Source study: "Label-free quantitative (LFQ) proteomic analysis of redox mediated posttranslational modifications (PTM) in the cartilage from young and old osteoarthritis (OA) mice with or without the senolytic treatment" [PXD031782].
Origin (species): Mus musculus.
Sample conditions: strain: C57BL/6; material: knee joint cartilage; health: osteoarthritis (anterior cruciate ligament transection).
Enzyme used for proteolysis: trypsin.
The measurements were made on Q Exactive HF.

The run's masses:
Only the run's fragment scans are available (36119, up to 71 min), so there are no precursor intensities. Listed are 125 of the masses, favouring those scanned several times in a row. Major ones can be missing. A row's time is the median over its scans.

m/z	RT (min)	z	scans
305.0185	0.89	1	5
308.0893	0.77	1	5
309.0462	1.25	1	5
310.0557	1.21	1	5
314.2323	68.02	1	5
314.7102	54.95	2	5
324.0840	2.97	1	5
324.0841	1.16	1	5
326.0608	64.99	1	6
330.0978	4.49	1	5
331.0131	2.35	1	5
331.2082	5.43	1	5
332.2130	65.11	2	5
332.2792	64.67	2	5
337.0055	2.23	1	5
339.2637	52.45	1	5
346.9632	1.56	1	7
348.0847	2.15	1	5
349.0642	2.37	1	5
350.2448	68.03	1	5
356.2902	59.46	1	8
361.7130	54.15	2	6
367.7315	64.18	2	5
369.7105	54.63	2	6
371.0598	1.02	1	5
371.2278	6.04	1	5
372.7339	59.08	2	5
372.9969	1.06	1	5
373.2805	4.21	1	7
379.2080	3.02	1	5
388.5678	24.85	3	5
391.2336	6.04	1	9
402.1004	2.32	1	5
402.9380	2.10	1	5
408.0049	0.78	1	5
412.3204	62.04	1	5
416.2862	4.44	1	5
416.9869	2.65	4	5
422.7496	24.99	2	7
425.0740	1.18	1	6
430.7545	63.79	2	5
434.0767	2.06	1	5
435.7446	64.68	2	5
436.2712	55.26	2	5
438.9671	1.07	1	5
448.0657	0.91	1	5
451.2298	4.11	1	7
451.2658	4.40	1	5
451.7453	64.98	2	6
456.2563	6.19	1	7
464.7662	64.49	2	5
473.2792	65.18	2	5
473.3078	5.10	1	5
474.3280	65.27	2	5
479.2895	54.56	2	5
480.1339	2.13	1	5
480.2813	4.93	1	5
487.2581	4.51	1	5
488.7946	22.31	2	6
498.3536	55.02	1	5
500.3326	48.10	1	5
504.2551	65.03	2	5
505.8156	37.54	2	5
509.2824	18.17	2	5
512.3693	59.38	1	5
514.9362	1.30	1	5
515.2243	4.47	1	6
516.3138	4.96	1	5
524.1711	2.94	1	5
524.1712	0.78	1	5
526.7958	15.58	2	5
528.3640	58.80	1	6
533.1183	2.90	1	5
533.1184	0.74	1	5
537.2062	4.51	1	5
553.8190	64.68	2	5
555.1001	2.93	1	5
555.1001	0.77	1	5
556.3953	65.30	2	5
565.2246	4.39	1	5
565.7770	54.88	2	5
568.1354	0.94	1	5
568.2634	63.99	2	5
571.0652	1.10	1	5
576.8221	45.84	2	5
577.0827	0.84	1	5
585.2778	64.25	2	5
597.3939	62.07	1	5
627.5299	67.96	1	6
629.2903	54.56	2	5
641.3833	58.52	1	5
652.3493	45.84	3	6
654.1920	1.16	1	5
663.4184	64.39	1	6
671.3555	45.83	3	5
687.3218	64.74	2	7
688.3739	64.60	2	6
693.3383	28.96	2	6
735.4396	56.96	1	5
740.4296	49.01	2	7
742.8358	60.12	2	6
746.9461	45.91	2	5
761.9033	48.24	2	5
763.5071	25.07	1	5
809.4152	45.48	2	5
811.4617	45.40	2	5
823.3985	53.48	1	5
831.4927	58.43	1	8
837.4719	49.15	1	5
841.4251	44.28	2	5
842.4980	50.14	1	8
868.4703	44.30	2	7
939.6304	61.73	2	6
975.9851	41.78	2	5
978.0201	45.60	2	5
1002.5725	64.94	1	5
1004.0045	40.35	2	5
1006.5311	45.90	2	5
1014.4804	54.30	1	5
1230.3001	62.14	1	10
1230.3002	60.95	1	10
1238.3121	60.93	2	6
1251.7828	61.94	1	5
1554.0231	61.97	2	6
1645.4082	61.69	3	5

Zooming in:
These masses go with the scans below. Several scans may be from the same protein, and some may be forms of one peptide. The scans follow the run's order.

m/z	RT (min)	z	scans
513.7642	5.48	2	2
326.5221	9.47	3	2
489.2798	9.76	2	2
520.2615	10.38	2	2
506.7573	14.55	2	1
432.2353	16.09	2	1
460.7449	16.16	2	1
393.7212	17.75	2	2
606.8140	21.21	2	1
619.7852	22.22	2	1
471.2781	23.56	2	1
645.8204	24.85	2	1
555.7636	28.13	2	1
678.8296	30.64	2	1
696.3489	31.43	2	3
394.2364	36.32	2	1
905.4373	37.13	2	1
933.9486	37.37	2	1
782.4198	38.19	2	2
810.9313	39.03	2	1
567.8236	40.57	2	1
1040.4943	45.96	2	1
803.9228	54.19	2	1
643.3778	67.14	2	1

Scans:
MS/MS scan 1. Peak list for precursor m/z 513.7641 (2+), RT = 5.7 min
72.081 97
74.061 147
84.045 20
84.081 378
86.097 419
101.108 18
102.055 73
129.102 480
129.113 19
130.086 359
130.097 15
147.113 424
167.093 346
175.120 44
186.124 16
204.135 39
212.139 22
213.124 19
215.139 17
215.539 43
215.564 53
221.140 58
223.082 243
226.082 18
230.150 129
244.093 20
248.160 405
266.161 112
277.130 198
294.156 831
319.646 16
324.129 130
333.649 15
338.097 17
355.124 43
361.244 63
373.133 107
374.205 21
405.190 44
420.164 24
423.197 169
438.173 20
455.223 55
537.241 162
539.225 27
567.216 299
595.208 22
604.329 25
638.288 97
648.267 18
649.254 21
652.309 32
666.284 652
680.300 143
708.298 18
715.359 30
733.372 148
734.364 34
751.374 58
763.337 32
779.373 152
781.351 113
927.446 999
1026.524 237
Likeliest peptide: VH(+57.02)ENEITK
How sure: 85%
Lower-ranked matches: n/a
Peak assignments: 72.081: immonium V, 74.061: immonium T, 84.045: immonium E-H2O, 84.081: immonium K-NH3, 86.097: immonium L/I, 101.108: immonium K, 102.055: immonium E, 129.102: y1-H2O, 130.086: y1-NH3, 147.113: y1, 215.139: int(IT), 226.082: int(EN-H2O), 230.150: y2-H2O, 244.093: int(EN), 248.160: y2, 266.161: a2, 294.156: b2, 324.129: int(H(+57.02)E), 333.649: b5²⁺, 355.124: int(ENE-H2O), 361.244: y3, 373.133: int(ENE), 405.190: b3-H2O, 420.164: int(H(+57.02)EN-H2O), 423.197: b3, 438.173: int(H(+57.02)EN), 455.223: y7-H2O²⁺, 537.241: b4, 567.216: int(H(+57.02)ENE), 604.329: y5, 638.288: a5, 648.267: b5-H2O, 649.254: b5-NH3, 666.284: b5, 715.359: y6-H2O, 733.372: y6, 751.374: a6, 779.373: b6, 927.446: y7, 1026.524: parent

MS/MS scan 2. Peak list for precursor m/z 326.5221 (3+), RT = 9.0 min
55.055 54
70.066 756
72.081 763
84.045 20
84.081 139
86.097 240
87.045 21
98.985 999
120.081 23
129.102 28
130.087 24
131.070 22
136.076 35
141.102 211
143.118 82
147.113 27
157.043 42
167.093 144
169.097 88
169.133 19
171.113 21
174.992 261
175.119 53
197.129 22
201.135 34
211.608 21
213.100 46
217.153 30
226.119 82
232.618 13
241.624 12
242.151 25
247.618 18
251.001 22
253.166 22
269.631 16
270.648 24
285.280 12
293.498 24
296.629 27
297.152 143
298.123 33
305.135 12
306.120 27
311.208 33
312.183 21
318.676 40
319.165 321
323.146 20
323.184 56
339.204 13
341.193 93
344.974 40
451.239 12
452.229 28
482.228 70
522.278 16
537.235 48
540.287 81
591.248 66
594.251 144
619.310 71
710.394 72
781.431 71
Likeliest peptide: VPAGLAQH(+57.02)K
How sure: 75%
Lower-ranked matches: n/a
Peak assignments: 70.066: immonium P, 72.081: immonium V, 84.045: immonium Q-NH3, 84.081: immonium K-NH3, 86.097: immonium L/I, 129.102: y1-H2O, 130.087: y1-NH3, 147.113: y1, 169.133: a2, 197.129: b2, 226.119: int(PAG), 242.151: int(AGL), 270.648: y4²⁺, 293.498: y8³⁺, 318.676: y5-NH3²⁺, 323.184: y2-H2O, 339.204: int(PAGL), 341.193: y2, 451.239: y3-H2O, 452.229: y3-NH3, 522.278: y4-H2O, 540.287: y4, 710.394: y6, 781.431: y7

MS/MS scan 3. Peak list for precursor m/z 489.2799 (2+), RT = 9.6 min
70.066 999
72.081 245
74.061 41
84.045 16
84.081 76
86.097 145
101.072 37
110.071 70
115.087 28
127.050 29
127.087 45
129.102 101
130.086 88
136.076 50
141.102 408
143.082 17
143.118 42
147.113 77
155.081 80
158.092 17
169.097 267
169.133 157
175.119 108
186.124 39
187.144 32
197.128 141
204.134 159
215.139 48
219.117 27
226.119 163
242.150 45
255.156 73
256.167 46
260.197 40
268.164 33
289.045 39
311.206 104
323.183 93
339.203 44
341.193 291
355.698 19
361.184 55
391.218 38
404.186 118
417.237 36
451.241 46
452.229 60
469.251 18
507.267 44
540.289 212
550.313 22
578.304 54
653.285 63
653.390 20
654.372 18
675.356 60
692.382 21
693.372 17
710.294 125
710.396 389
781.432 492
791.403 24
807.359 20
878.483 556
Likeliest peptide: VPAGLAQH(+57.02)K
How sure: 75%
Lower-ranked matches: n/a
Peak assignments: 70.066: immonium P, 72.081: immonium V, 84.045: immonium Q-NH3, 84.081: immonium K-NH3, 86.097: immonium L/I, 101.072: immonium Q, 110.071: immonium H, 129.102: y1-H2O, 130.086: y1-NH3, 141.102: int(PA-CO), 147.113: y1, 169.097: int(PA), 169.133: a2, 197.128: b2, 226.119: int(PAG), 242.150: int(AGL), 268.164: b3, 323.183: y2-H2O, 339.203: int(PAGL), 341.193: y2, 355.698: y6²⁺, 391.218: y7²⁺, 451.241: y3-H2O, 452.229: y3-NH3, 469.251: y3, 507.267: int(LAQH(+57.02)), 540.289: y4, 693.372: y6-NH3, 710.396: y6, 781.432: y7, 878.483: y8

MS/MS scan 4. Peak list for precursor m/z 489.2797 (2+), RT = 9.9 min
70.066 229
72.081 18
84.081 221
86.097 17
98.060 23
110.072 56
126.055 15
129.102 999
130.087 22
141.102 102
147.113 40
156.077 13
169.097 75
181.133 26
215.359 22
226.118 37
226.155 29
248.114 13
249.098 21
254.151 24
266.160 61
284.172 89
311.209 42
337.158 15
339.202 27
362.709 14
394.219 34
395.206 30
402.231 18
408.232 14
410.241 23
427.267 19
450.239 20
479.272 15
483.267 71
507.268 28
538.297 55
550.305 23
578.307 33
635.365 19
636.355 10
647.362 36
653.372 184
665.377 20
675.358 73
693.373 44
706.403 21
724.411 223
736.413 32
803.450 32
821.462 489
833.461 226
Likeliest peptide: (+57.02)-VPAGLAQHK
How sure: 90%
Lower-ranked matches: n/a
Peak assignments: 70.066: immonium P, 72.081: immonium V, 84.081: immonium K-NH3, 86.097: immonium L/I, 110.072: immonium H, 129.102: a1, 130.087: y1-NH3, 141.102: int(PA-CO), 147.113: y1, 169.097: int(PA), 226.118: int(PAG), 226.155: a2, 254.151: b2, 266.160: y2-H2O, 284.172: y2, 339.202: int(PAGL), 362.709: y7²⁺, 394.219: y3-H2O, 395.206: y3-NH3, 410.241: int(PAGLA), 483.267: y4, 538.297: int(PAGLAQ), 653.372: y6, 724.411: y7, 821.462: y8

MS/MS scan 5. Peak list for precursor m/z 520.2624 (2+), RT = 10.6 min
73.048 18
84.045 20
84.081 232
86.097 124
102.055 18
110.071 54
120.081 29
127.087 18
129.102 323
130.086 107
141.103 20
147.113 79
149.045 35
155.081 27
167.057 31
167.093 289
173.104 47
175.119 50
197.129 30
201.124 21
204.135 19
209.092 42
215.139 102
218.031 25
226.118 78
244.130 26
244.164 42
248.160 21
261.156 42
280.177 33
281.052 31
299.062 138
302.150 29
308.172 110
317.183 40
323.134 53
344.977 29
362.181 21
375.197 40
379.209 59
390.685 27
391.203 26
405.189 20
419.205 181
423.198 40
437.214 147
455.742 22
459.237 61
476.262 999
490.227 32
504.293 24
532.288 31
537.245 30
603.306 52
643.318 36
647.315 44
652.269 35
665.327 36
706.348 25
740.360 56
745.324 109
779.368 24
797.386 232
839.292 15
Likeliest peptide: ELH(+57.02)LDNNK
How sure: 70%
Lower-ranked matches: n/a
Peak assignments: 84.045: immonium E-H2O, 84.081: immonium K-NH3, 86.097: immonium L/I, 102.055: a1, 110.071: immonium H, 129.102: y1-H2O, 130.086: y1-NH3, 147.113: y1, 215.139: a2, 244.130: y2-NH3, 261.156: y2, 375.197: y3, 390.685: y6-NH3²⁺, 419.205: b3-H2O, 423.198: int(H(+57.02)LD), 437.214: b3, 455.742: y7²⁺, 490.227: y4, 532.288: b4-H2O, 537.245: int(H(+57.02)LDN), 603.306: y5, 647.315: b5-H2O, 665.327: b5, 779.368: b6, 797.386: y6

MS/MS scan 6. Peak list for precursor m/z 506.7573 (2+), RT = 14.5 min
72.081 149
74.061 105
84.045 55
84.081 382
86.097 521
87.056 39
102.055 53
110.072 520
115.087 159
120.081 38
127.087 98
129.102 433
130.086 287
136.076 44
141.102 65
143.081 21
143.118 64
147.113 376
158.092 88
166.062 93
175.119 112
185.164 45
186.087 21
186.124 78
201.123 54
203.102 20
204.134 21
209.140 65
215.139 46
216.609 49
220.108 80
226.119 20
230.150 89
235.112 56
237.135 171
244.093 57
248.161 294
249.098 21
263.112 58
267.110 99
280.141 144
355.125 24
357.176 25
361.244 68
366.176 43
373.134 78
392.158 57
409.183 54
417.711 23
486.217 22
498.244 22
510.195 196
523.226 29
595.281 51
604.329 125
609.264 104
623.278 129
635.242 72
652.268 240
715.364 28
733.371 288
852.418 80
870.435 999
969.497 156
Compared with scan 1, this peptide measures about 14.01 Da lighter. The peaks in common include that scan's y1, y2, y3, y5 and y6. Shifted by that mass: that scan's b2 to 280.141, b3 to 409.183, b4 to 523.226, b5 to 652.268.
Likeliest peptide: (+43.01)-VHENEITK
How sure: 90%
Lower-ranked matches: n/a
Peak assignments: 72.081: immonium V, 74.061: immonium T, 84.045: immonium E-H2O, 84.081: immonium K-NH3, 86.097: immonium L/I, 87.056: immonium N, 102.055: immonium E, 110.072: immonium H, 115.087: a1, 129.102: y1-H2O, 130.086: y1-NH3, 143.081: b1, 147.113: y1, 215.139: int(IT), 230.150: y2-H2O, 237.135: y4-NH3²⁺, 244.093: int(EN), 248.161: y2, 249.098: int(HE-H2O), 267.110: int(HE), 280.141: b2, 355.125: int(ENE-H2O), 357.176: int(NEI), 361.244: y3, 373.134: int(ENE), 409.183: b3, 486.217: int(ENEI), 498.244: parent-NH3²⁺, 510.195: int(HENE), 523.226: b4, 604.329: y5, 635.242: b5-NH3, 652.268: b5, 715.364: y6-H2O, 733.371: y6, 852.418: y7-H2O, 870.435: y7

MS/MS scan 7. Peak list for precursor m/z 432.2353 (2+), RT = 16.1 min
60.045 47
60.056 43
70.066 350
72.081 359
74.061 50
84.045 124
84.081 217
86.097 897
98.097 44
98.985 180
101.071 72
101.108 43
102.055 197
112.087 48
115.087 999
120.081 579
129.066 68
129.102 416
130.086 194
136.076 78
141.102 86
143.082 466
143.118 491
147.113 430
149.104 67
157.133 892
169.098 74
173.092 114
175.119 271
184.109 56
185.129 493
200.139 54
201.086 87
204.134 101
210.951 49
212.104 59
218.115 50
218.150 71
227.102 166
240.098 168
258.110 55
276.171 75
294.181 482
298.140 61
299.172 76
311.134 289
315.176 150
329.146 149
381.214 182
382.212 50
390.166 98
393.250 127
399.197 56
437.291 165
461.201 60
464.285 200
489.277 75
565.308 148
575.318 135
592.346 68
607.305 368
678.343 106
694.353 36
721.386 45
Likeliest peptide: AAEQAVFK
How sure: 99%
Lower-ranked matches: n/a
Peak assignments: 72.081: immonium V, 84.045: immonium E-H2O, 84.081: immonium K-NH3, 101.071: immonium Q, 101.108: immonium K, 102.055: immonium E, 115.087: a2, 120.081: immonium F, 129.102: y1-H2O, 130.086: y1-NH3, 143.082: b2, 147.113: y1, 276.171: y2-H2O, 294.181: y2, 299.172: int(QAV), 311.134: int(AEQ-H2O), 329.146: int(AEQ), 393.250: y3, 464.285: y4, 575.318: y5-NH3, 592.346: y5, 721.386: y6

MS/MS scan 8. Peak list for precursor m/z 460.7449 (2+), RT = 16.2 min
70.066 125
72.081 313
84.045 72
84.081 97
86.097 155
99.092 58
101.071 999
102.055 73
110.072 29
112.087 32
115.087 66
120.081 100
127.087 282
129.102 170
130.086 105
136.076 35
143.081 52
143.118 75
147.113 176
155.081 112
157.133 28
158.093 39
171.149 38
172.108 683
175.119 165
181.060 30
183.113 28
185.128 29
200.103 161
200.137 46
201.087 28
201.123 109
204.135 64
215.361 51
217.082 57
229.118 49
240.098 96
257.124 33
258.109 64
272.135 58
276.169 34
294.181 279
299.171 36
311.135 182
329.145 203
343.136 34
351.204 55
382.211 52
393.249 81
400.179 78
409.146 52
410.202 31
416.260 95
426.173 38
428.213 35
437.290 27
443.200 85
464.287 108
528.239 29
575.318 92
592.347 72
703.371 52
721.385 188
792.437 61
Relative to scan 7, this peptide measures about 57.02 Da heavier. The peaks in common include that scan's y1, y2, y3, y4, y5 and y6. Moved by the same mass: that scan's b2 to 200.103.
Likeliest peptide: (+57.02)-AAEQAVFK
How sure: 70%
Lower-ranked matches: n/a
Peak assignments: 72.081: immonium V, 84.045: immonium E-H2O, 84.081: immonium K-NH3, 101.071: a1, 102.055: immonium E, 120.081: immonium F, 129.102: y1-H2O, 130.086: y1-NH3, 147.113: y1, 172.108: a2, 200.103: b2, 201.087: int(AE), 240.098: int(EQ-H2O), 258.109: int(EQ), 276.169: y2-H2O, 294.181: y2, 299.171: int(QAV), 311.135: b3-H2O, 329.145: b3, 393.249: y3, 400.179: int(AEQA), 428.213: int(EQAV), 464.287: y4, 528.239: b5, 575.318: y5-NH3, 592.347: y5, 703.371: y6-H2O, 721.385: y6

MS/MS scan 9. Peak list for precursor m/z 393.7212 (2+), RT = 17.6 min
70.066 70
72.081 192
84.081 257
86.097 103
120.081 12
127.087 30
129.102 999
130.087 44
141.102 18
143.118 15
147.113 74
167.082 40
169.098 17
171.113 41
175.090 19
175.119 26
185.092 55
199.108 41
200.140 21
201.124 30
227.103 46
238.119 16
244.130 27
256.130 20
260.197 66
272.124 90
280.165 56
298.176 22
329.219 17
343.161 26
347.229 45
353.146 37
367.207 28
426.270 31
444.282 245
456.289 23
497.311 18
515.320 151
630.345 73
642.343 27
Likeliest peptide: (+57.02)-VDAPSLK
How sure: 85%
Lower-ranked matches: n/a
Peak assignments: 70.066: immonium P, 72.081: immonium V, 84.081: immonium K-NH3, 86.097: immonium L/I, 129.102: a1, 130.087: y1-NH3, 141.102: int(AP-CO), 147.113: y1, 167.082: int(PS-H2O), 169.098: int(AP), 185.092: int(PS), 201.124: int(SL), 238.119: int(APS-H2O), 244.130: a2, 256.130: int(APS), 260.197: y2, 272.124: b2, 280.165: int(PSL-H2O), 298.176: int(PSL), 329.219: y3-H2O, 343.161: b3, 347.229: y3, 426.270: y4-H2O, 444.282: y4, 497.311: y5-H2O, 515.320: y5, 630.345: y6

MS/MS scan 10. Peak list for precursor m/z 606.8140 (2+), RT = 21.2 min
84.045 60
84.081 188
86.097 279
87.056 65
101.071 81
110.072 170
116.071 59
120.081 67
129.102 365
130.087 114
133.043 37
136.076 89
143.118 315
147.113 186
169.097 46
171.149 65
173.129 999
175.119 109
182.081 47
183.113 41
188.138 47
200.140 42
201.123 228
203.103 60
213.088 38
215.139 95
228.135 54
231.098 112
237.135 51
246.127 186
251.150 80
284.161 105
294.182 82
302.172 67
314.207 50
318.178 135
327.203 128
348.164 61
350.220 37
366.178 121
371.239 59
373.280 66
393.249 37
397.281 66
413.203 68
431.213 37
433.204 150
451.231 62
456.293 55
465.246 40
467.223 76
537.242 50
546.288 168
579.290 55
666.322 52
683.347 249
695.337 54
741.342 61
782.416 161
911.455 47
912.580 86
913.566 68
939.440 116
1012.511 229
Likeliest peptide: SLTEVHLDGNK
How sure: 99%
Lower-ranked matches: n/a
Peak assignments: 84.045: immonium E-H2O, 84.081: immonium K-NH3, 86.097: immonium L/I, 87.056: immonium N, 110.072: immonium H, 129.102: y1-H2O, 130.087: y1-NH3, 147.113: y1, 173.129: a2, 183.113: b2-H2O, 201.123: b2, 203.103: int(TE-CO), 213.088: int(TE-H2O), 215.139: int(LT), 231.098: int(TE), 237.135: int(VH), 251.150: int(HL), 284.161: b3-H2O, 302.172: b3, 318.178: y3, 348.164: int(EVH-H2O), 350.220: int(VHL), 366.178: int(EVH), 413.203: b4-H2O, 431.213: b4, 433.204: y4, 465.246: int(VHLD), 467.223: int(TEVH), 546.288: y5, 666.322: y6-NH3, 683.347: y6, 782.416: y7, 911.455: y8, 1012.511: y9

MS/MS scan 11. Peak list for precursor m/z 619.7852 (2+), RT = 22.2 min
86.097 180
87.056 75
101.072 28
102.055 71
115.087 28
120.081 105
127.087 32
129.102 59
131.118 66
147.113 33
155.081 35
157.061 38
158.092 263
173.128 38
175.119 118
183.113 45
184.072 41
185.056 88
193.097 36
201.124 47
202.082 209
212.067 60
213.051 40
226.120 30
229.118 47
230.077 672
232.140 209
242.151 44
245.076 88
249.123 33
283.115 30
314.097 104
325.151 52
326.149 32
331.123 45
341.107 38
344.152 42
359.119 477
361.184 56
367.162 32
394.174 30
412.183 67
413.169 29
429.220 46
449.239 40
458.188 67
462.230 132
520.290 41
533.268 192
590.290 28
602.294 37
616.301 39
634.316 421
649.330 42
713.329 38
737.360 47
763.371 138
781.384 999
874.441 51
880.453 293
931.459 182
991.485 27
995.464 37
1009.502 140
Likeliest peptide: (+57.02)-GDEVFTATEGR
How sure: 70%
Lower-ranked matches: n/a
Peak assignments: 87.056: a1, 102.055: immonium E, 120.081: immonium F, 158.092: y1-NH3, 175.119: y1, 201.124: int(EV-CO), 202.082: a2, 212.067: b2-H2O, 229.118: int(EV), 230.077: b2, 232.140: y2, 245.076: int(DE), 249.123: int(FT), 331.123: a3, 341.107: b3-H2O, 344.152: y3-NH3, 359.119: b3, 361.184: y3, 458.188: b4, 462.230: y4, 533.268: y5, 616.301: y6-H2O, 634.316: y6, 763.371: y7-H2O, 781.384: y7, 880.453: y8, 991.485: y9-H2O, 1009.502: y9

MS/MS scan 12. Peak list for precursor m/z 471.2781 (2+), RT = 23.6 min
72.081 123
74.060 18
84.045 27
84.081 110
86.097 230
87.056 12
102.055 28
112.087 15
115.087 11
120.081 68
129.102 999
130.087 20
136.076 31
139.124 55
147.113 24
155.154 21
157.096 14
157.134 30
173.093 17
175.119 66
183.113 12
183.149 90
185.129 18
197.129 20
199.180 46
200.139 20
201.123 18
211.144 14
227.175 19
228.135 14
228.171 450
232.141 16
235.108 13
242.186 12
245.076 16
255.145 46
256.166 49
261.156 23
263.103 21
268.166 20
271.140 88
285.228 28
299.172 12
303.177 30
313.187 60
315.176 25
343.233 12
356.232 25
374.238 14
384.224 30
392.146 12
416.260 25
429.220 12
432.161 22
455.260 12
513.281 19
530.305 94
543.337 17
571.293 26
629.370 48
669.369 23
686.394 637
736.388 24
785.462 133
Likeliest peptide: (+57.02)-VVGVNIAGR
How sure: 85%
Lower-ranked matches: n/a
Peak assignments: 72.081: immonium V, 86.097: immonium L/I, 87.056: immonium N, 112.087: immonium R-NH3, 129.102: a1, 157.096: b1, 157.134: int(IA-CO), 175.119: y1, 185.129: int(IA), 200.139: int(NI-CO), 228.135: int(NI), 228.171: a2, 232.141: y2, 256.166: b2, 271.140: int(GVN), 299.172: int(NIA), 303.177: y3, 313.187: b3, 384.224: int(GVNI), 416.260: y4, 513.281: y5-NH3, 530.305: y5, 629.370: y6, 669.369: y7-NH3, 686.394: y7, 785.462: y8

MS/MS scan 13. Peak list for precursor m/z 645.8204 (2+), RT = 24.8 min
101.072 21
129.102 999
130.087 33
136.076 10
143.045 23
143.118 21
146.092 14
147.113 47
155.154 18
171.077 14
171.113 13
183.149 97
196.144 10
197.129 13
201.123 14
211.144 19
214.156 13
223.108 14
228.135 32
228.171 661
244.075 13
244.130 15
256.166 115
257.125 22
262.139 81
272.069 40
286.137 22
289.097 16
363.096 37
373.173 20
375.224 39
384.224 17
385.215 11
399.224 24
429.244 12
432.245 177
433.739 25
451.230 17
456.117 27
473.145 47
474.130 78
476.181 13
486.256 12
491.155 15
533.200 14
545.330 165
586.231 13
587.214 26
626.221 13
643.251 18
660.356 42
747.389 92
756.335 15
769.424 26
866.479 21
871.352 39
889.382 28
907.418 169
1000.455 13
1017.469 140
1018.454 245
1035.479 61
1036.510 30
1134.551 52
Likeliest peptide: (+57.02)-VVQC(+57.02)SDLGLDK
How sure: 85%
Lower-ranked matches: n/a
Peak assignments: 101.072: immonium Q, 129.102: a1, 130.087: y1-NH3, 143.118: int(LG-CO), 147.113: y1, 171.113: int(LG), 228.135: int(VQ), 228.171: a2, 244.130: y2-H2O, 256.166: b2, 262.139: y2, 286.137: int(DLG), 289.097: int(QC(+57.02)), 363.096: int(C(+57.02)SD), 373.173: int(SDLG), 375.224: y3, 384.224: b3, 399.224: int(DLGL), 432.245: y4, 476.181: int(C(+57.02)SDL), 491.155: int(QC(+57.02)SD), 545.330: y5, 660.356: y6, 747.389: y7, 907.418: y8, 1017.469: y9-H2O, 1018.454: y9-NH3, 1035.479: y9, 1134.551: y10

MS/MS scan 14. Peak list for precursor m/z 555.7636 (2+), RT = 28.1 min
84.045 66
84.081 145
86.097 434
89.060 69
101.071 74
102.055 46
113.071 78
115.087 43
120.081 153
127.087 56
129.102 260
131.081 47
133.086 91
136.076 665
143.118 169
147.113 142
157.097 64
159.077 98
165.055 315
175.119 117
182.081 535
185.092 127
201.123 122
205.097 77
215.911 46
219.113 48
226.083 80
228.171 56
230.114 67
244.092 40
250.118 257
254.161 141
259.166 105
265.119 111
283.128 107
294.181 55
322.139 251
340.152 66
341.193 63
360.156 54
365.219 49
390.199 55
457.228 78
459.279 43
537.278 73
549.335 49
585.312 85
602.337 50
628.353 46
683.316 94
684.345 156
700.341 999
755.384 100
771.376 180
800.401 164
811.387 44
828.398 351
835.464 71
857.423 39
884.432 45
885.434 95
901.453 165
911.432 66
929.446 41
Likeliest peptide: RPSPFDAGTY
How sure: 99%
Lower-ranked matches: n/a
Peak assignments: 120.081: immonium F, 131.081: int(GT-CO), 136.076: immonium Y, 157.097: int(PS-CO), 159.077: int(GT), 182.081: y1, 185.092: int(PS), 230.114: int(AGT), 244.092: int(DAG), 254.161: b2, 265.119: y2-H2O, 283.128: y2, 322.139: y3-H2O, 340.152: y3, 341.193: b3, 360.156: int(PFD), 585.312: b5, 683.316: b6-NH3, 700.341: b6, 771.376: b7, 800.401: a8, 828.398: b8, 901.453: a9, 911.432: b9-H2O, 929.446: b9

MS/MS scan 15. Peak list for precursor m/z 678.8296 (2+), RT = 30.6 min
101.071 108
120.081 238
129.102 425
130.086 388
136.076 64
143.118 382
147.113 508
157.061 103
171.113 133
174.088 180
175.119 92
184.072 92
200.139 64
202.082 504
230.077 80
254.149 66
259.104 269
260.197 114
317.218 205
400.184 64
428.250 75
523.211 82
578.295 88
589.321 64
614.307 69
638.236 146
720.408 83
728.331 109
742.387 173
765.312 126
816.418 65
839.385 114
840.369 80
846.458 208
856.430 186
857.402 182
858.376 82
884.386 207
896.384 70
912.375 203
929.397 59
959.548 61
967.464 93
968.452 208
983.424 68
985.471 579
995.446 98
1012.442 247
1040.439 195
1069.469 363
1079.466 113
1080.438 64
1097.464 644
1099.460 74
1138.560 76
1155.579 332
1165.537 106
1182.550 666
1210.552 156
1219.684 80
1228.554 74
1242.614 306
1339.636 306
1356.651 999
Likeliest peptide: NSGIENGAFQGLK with a sodium ion in place of a proton (+21.982 Da) (unlocalised)
How sure: 90%
Lower-ranked matches: n/a
Peak assignments: 101.071: immonium Q, 120.081: immonium F, 129.102: y1-H2O, 130.086: y1-NH3, 143.118: int(GI-CO), 147.113: y1, 171.113: int(GI), 174.088: a2, 184.072: b2-H2O, 202.082: b2, 259.104: b3, 260.197: y2, 317.218: y3, 428.250: y4-NH3, 523.211: b5, 578.295: y11²⁺, 720.408: y7, 765.312: b8, 884.386: a9, 912.375: b9, 967.464: y9-H2O, 968.452: y9-NH3, 985.471: y9, 1012.442: a10, 1040.439: b10, 1069.469: a11, 1080.438: b11-NH3, 1097.464: b11, 1138.560: y11-NH3, 1155.579: y11, 1182.550: a12, 1210.552: b12, 1242.614: y12, 1356.651: parent

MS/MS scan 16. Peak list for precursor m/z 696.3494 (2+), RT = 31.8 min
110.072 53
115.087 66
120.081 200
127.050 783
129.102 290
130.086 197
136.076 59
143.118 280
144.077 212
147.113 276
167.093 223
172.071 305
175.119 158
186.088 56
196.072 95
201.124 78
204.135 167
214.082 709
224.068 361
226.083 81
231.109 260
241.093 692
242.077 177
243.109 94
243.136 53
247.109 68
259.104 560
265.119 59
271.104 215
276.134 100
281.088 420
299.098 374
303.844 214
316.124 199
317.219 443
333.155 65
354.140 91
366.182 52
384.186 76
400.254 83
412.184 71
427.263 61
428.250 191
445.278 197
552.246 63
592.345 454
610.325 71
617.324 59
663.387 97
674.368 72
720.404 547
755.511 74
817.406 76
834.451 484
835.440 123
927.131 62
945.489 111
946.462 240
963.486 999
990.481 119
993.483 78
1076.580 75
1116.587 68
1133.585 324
Against scan 15, this peptide measures about 35.04 Da heavier. The peaks in common include scan 15's y1, y3 and y7.
Likeliest peptide: (+57.02)-NSGIENGAFQGLK
How sure: 65%
Lower-ranked matches: n/a
Peak assignments: 120.081: immonium F, 129.102: y1-H2O, 130.086: y1-NH3, 144.077: a1, 147.113: y1, 172.071: b1, 186.088: int(QG), 231.109: a2, 241.093: b2-H2O, 242.077: b2-NH3, 243.109: int(NGA), 243.136: int(IE), 259.104: b2, 276.134: int(FQ), 299.098: b3-NH3, 316.124: b3, 317.219: y3, 333.155: int(FQG), 412.184: b4-NH3, 428.250: y4-NH3, 445.278: y4, 592.345: y5, 663.387: y6, 720.404: y7, 834.451: y8, 945.489: y9-H2O, 946.462: y9-NH3, 963.486: y9, 1076.580: y10, 1116.587: y11-NH3, 1133.585: y11

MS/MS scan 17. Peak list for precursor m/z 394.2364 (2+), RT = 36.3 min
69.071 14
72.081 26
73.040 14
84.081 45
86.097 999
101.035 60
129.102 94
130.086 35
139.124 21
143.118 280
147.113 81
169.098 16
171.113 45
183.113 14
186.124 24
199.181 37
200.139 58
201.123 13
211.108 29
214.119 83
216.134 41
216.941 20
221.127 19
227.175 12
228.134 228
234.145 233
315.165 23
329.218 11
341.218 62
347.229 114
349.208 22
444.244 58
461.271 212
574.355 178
Likeliest peptide: (+43.01)-GLINLSK
How sure: 85%
Lower-ranked matches: n/a
Peak assignments: 73.040: a1, 84.081: immonium K-NH3, 86.097: immonium L/I, 101.035: b1, 129.102: y1-H2O, 130.086: y1-NH3, 147.113: y1, 183.113: int(LS-H2O), 186.124: a2, 199.181: int(LI-CO), 200.139: int(IN-CO), 201.123: int(LS), 214.119: b2, 216.134: y2-H2O, 227.175: int(LI), 228.134: int(IN), 234.145: y2, 315.165: int(NLS), 329.218: y3-H2O, 341.218: int(LIN), 347.229: y3, 444.244: y4-NH3, 461.271: y4, 574.355: y5

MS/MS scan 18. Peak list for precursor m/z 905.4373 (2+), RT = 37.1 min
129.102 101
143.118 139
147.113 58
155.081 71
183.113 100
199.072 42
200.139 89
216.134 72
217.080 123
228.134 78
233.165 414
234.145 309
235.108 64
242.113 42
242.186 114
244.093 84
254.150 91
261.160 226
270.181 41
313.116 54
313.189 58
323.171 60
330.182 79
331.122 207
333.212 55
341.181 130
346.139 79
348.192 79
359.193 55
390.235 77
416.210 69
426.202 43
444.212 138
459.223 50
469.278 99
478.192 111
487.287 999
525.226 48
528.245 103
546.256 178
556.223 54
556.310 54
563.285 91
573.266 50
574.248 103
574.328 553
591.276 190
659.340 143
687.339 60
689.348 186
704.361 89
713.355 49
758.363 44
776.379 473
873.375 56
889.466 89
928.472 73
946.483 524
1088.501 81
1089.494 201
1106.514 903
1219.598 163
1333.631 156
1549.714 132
Likeliest peptide: IFSENIC(+57.02)GLSDSPGVSK
How sure: 99%
Lower-ranked matches: n/a
Peak assignments: 129.102: y1-H2O, 147.113: y1, 155.081: int(PG), 199.072: int(SE-H2O), 200.139: int(NI-CO), 216.134: y2-H2O, 217.080: int(SE), 228.134: int(NI), 233.165: a2, 234.145: y2, 235.108: int(FS), 242.113: int(SPG), 244.093: int(EN), 254.150: int(PGV), 261.160: b2, 313.116: int(SEN-H2O), 330.182: b3-H2O, 331.122: int(SEN), 333.212: y3, 341.181: int(SPGV), 348.192: b3, 390.235: y4, 444.212: int(SENI), 459.223: b4-H2O, 469.278: y5-H2O, 478.192: int(FSEN), 487.287: y5, 556.310: y6-H2O, 563.285: a5, 573.266: b5-H2O, 574.248: b5-NH3, 591.276: b5, 687.339: b6-NH3, 689.348: y7, 704.361: b6, 758.363: y8-H2O, 776.379: y8, 889.466: y9, 928.472: y10-H2O, 946.483: y10, 1088.501: y11-H2O, 1089.494: y11-NH3, 1106.514: y11, 1219.598: y12, 1333.631: y13, 1549.714: y15

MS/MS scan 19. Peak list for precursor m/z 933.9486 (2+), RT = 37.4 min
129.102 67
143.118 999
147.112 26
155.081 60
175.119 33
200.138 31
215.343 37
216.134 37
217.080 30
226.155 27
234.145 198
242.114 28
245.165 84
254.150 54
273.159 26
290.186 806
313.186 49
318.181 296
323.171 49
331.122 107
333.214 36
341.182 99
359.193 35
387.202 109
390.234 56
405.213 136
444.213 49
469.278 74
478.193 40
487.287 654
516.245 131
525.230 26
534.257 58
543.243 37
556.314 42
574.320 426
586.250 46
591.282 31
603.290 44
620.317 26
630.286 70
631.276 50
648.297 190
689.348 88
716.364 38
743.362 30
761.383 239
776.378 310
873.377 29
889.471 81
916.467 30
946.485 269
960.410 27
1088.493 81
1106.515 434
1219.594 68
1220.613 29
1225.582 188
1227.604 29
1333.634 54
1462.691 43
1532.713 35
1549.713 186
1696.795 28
Relative to scan 18, this peptide measures about 57.02 Da heavier. Recurring here: scan 18's y7, y8, y9, y10, y11, y12, y13 and y15. Moved by the same mass: that scan's b2 to 318.181, b3 to 405.213, b5 to 648.297, b6 to 761.383.
Likeliest peptide: (+57.02)-IFSENIC(+57.02)GLSDSPGVSK
How sure: 75%
Lower-ranked matches: n/a
Peak assignments: 129.102: y1-H2O, 143.118: a1, 147.112: y1, 155.081: int(PG), 216.134: y2-H2O, 217.080: int(SE), 234.145: y2, 242.114: int(SPG), 254.150: int(PGV), 290.186: a2, 318.181: b2, 331.122: int(SEN), 333.214: y3, 341.182: int(SPGV), 387.202: b3-H2O, 390.234: y4, 405.213: b3, 469.278: y5-H2O, 478.193: int(FSEN), 487.287: y5, 516.245: b4-H2O, 534.257: b4, 556.314: y6-H2O, 574.320: y6, 630.286: b5-H2O, 631.276: b5-NH3, 648.297: b5, 689.348: y7, 761.383: b6, 776.378: y8, 889.471: y9, 946.485: y10, 1088.493: y11-H2O, 1106.515: y11, 1219.594: y12, 1333.634: y13, 1462.691: y14, 1549.713: y15, 1696.795: y16

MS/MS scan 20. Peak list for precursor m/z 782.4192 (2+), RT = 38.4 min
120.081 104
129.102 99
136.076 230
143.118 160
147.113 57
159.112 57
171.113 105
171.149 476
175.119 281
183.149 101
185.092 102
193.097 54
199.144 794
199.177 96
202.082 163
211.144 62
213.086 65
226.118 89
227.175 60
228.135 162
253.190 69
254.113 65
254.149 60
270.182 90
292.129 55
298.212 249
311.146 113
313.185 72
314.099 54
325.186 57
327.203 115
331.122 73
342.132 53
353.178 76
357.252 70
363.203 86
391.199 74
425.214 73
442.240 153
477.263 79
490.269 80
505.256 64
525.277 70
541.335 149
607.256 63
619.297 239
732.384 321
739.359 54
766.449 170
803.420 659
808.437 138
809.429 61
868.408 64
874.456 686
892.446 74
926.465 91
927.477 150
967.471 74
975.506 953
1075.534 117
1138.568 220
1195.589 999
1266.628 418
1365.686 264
Likeliest peptide: VVVAGYTAALNC(+57.02)AVR
How sure: 99%
Lower-ranked matches: n/a
Peak assignments: 136.076: immonium Y, 143.118: int(VA-CO), 171.113: int(VA), 171.149: a2, 175.119: y1, 199.144: b2, 228.135: int(LN), 270.182: int(VVA), 292.129: int(AGY), 298.212: b3, 327.203: int(VVAG), 391.199: int(VAGY), 505.256: y4, 619.297: y5, 732.384: y6, 803.420: y7, 874.456: y8, 975.506: y9, 1138.568: y10, 1195.589: y11, 1266.628: y12, 1365.686: y13

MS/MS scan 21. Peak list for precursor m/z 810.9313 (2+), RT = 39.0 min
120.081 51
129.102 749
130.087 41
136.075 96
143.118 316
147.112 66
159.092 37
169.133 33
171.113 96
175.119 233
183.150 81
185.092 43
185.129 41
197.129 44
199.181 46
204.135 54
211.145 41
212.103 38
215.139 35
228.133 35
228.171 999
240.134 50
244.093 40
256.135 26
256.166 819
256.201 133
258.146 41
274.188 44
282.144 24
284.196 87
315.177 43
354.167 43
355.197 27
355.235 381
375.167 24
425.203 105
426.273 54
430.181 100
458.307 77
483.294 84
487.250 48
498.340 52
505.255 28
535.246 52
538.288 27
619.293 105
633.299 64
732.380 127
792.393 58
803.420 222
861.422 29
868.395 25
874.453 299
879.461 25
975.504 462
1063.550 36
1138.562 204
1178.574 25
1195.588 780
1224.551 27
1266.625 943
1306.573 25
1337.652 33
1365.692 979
Relative to scan 20, this peptide measures about 57.02 Da heavier. Recurring here: scan 20's y6, y7, y8, y9, y10, y11, y12 and y13. Moved by the same mass: scan 20's b2 to 256.166, b3 to 355.235.
Likeliest peptide: (+57.02)-VVVAGYTAALNC(+57.02)AVR
How sure: 65%
Lower-ranked matches: n/a
Peak assignments: 129.102: a1, 136.075: immonium Y, 143.118: int(VA-CO), 171.113: int(VA), 175.119: y1, 185.129: int(AL), 228.133: int(LN), 228.171: a2, 256.166: b2, 274.188: y2, 355.235: b3, 426.273: b4, 483.294: b5, 505.255: y4, 619.293: y5, 732.380: y6, 803.420: y7, 874.453: y8, 975.504: y9, 1138.562: y10, 1178.574: y11-NH3, 1195.588: y11, 1266.625: y12, 1365.692: y13

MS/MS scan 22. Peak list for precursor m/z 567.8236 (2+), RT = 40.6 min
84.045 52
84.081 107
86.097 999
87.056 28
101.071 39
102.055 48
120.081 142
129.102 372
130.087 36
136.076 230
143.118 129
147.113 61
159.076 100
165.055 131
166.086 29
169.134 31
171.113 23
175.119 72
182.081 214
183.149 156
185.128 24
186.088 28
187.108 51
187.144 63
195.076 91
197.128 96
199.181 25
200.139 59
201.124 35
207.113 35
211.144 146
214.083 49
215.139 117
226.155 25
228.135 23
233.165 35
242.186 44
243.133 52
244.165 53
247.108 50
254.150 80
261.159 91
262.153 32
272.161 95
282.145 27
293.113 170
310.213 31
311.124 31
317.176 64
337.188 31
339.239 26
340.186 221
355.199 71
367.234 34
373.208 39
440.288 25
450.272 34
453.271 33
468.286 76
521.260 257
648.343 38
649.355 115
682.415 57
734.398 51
Likeliest peptide: TGITLKPLEY
How sure: 99%
Lower-ranked matches: n/a
Peak assignments: 84.045: immonium E-H2O, 84.081: immonium K-NH3, 86.097: immonium L/I, 102.055: immonium E, 136.076: immonium Y, 143.118: int(GI-CO), 159.076: b2, 171.113: int(GI), 182.081: y1, 183.149: int(PL-CO), 187.144: int(IT-CO), 197.128: int(IT-H2O), 211.144: int(PL), 215.139: int(IT), 226.155: int(KP), 242.186: int(LK), 243.133: int(LE), 244.165: a3, 254.150: b3-H2O, 272.161: b3, 293.113: y2-H2O, 311.124: y2, 339.239: int(LKP), 340.186: int(PLE), 355.199: b4-H2O, 373.208: b4, 440.288: int(TLKP), 468.286: b5-H2O, 521.260: y4, 649.355: y5

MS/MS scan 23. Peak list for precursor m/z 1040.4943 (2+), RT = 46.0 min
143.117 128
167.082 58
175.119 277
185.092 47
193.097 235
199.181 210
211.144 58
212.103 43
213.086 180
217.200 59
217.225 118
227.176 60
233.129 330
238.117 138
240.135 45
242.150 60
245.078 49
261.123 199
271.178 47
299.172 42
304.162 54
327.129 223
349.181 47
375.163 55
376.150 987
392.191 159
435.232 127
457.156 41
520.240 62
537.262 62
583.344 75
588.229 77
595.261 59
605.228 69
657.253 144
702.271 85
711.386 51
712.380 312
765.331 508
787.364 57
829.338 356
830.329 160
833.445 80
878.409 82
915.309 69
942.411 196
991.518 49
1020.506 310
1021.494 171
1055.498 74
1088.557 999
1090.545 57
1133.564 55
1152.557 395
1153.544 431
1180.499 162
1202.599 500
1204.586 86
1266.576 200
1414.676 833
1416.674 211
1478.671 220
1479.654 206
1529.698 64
Likeliest peptide: IIPYDPDNPLISM(+15.99)C(+57.02)PYR
How sure: 99%
Lower-ranked matches: n/a
Peak assignments: 175.119: y1, 199.181: a2, 227.176: b2, 435.232: y3, 595.261: y4, 765.331: y6-CH4SO, 829.338: y6, 942.411: y7, 1055.498: y8, 1088.557: y9-CH4SO, 1152.557: y9, 1202.599: y10-CH4SO, 1266.576: y10, 1414.676: y12-CH4SO, 1478.671: y12, 1529.698: y13-CH4SO

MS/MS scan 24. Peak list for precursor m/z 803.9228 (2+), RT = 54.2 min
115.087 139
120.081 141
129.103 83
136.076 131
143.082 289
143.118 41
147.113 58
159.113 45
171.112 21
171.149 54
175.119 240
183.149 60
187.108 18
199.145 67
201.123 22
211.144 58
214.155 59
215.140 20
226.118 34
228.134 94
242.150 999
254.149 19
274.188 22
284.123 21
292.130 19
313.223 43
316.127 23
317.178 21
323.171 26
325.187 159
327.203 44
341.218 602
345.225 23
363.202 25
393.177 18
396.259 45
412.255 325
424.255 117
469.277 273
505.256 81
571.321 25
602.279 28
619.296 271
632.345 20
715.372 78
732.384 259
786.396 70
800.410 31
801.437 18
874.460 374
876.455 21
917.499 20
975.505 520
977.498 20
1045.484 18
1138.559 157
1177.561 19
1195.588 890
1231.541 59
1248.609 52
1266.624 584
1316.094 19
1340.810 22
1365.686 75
Relative to scan 20, this peptide measures about 43.01 Da heavier. Shared peaks include scan 20's y5, y6, y8, y9, y10, y11, y12 and y13. Moved by the same mass: scan 20's b2 to 242.150, b3 to 341.218.
Likeliest peptide: (+43.01)-VVVAGYTAALNC(+57.02)AVR
How sure: 90%
Lower-ranked matches: n/a
Peak assignments: 115.087: a1, 136.076: immonium Y, 143.082: b1, 143.118: int(VA-CO), 171.112: int(VA), 171.149: int(VV-CO), 175.119: y1, 199.145: int(VV), 214.155: a2, 228.134: int(LN), 242.150: b2, 274.188: y2, 292.130: int(AGY), 313.223: a3, 327.203: int(VVAG), 341.218: b3, 345.225: y3, 393.177: int(AGYT), 412.255: b4, 469.277: b5, 505.256: y4, 602.279: y5-NH3, 619.296: y5, 632.345: b6, 715.372: b7-H2O, 732.384: y6, 786.396: y7-NH3, 874.460: y8, 975.505: y9, 1138.559: y10, 1195.588: y11, 1248.609: y12-H2O, 1266.624: y12, 1365.686: y13

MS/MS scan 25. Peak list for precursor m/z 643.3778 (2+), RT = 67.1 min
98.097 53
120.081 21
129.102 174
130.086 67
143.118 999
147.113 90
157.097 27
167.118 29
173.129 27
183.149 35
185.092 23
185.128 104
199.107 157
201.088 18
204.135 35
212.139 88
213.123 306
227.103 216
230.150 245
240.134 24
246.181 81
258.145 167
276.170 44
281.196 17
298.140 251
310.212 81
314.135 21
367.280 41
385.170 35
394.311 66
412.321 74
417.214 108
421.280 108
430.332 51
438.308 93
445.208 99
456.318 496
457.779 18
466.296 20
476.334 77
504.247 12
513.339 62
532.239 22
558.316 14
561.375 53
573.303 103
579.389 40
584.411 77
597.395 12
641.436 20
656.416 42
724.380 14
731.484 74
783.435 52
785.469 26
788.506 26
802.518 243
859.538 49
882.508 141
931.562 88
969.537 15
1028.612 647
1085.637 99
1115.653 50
Likeliest peptide: no confident match

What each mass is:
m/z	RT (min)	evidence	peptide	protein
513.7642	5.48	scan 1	VH(+57.02)ENEITK	Dcn
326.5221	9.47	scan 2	VPAGLAQH(+57.02)K (uncertain)	Dcn, if the peptide is right
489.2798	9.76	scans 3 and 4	(+57.02)-VPAGLAQHK	Dcn
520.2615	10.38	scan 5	ELH(+57.02)LDNNK (uncertain)	Dcn (or a close relative), if the peptide is right
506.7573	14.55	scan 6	(+43.01)-VHENEITK	Dcn
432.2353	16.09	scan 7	AAEQAVFK	Mybpc2
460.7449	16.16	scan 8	(+57.02)-AAEQAVFK (uncertain)	Mybpc2, if the peptide is right
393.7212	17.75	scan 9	(+57.02)-VDAPSLK	Dcn
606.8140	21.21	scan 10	SLTEVHLDGNK	Dcn
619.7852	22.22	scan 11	(+57.02)-GDEVFTATEGR (uncertain)	Mybpc2, if the peptide is right
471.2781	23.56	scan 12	(+57.02)-VVGVNIAGR	Mybpc2
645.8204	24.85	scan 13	(+57.02)-VVQC(+57.02)SDLGLDK	Dcn
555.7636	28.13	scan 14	RPSPFDAGTY	Mybpc2
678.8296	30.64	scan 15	NSGIENGAFQGLK and a sodium ion in place of a proton (+21.982 Da), position not fixed by the fragments	Dcn
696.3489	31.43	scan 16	(+57.02)-NSGIENGAFQGLK (uncertain)	Dcn, if the peptide is right
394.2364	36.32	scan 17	(+43.01)-GLINLSK	Dcn
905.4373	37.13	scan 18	IFSENIC(+57.02)GLSDSPGVSK	Mybpc2
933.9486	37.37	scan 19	(+57.02)-IFSENIC(+57.02)GLSDSPGVSK (uncertain)	Mybpc2, if the peptide is right
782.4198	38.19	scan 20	VVVAGYTAALNC(+57.02)AVR	Mybpc2
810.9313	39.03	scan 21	(+57.02)-VVVAGYTAALNC(+57.02)AVR (uncertain)	Mybpc2, if the peptide is right
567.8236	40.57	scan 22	TGITLKPLEY	Mybpc2
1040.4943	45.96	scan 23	IIPYDPDNPLISM(+15.99)C(+57.02)PYR	Dcn
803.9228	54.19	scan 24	(+43.01)-VVVAGYTAALNC(+57.02)AVR	Mybpc2
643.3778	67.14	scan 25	no label	-

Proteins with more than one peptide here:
- Scans 1, 4, 6, 9, 10, 13, 15, 17 and 23: 8 peptides of Decorin (Dcn, P28654). These scans cover residues 36-52, 59-69, 152-159, 183-195, 217-227, 231-244 and 279-287 of its 354 residues. Scans 2, 3, 5 and 16 may belong here too.
- Scans 7, 12, 14, 18, 20, 22 and 24: 6 peptides of Myosin-binding protein C, fast-type (Mybpc2, Q5XKE0). These scans cover residues 447-454, 806-814, 1001-1017, 1025-1034, 1053-1067 and 1104-1113 of its 1136 residues. Scans 8, 11, 19 and 21 may belong here too.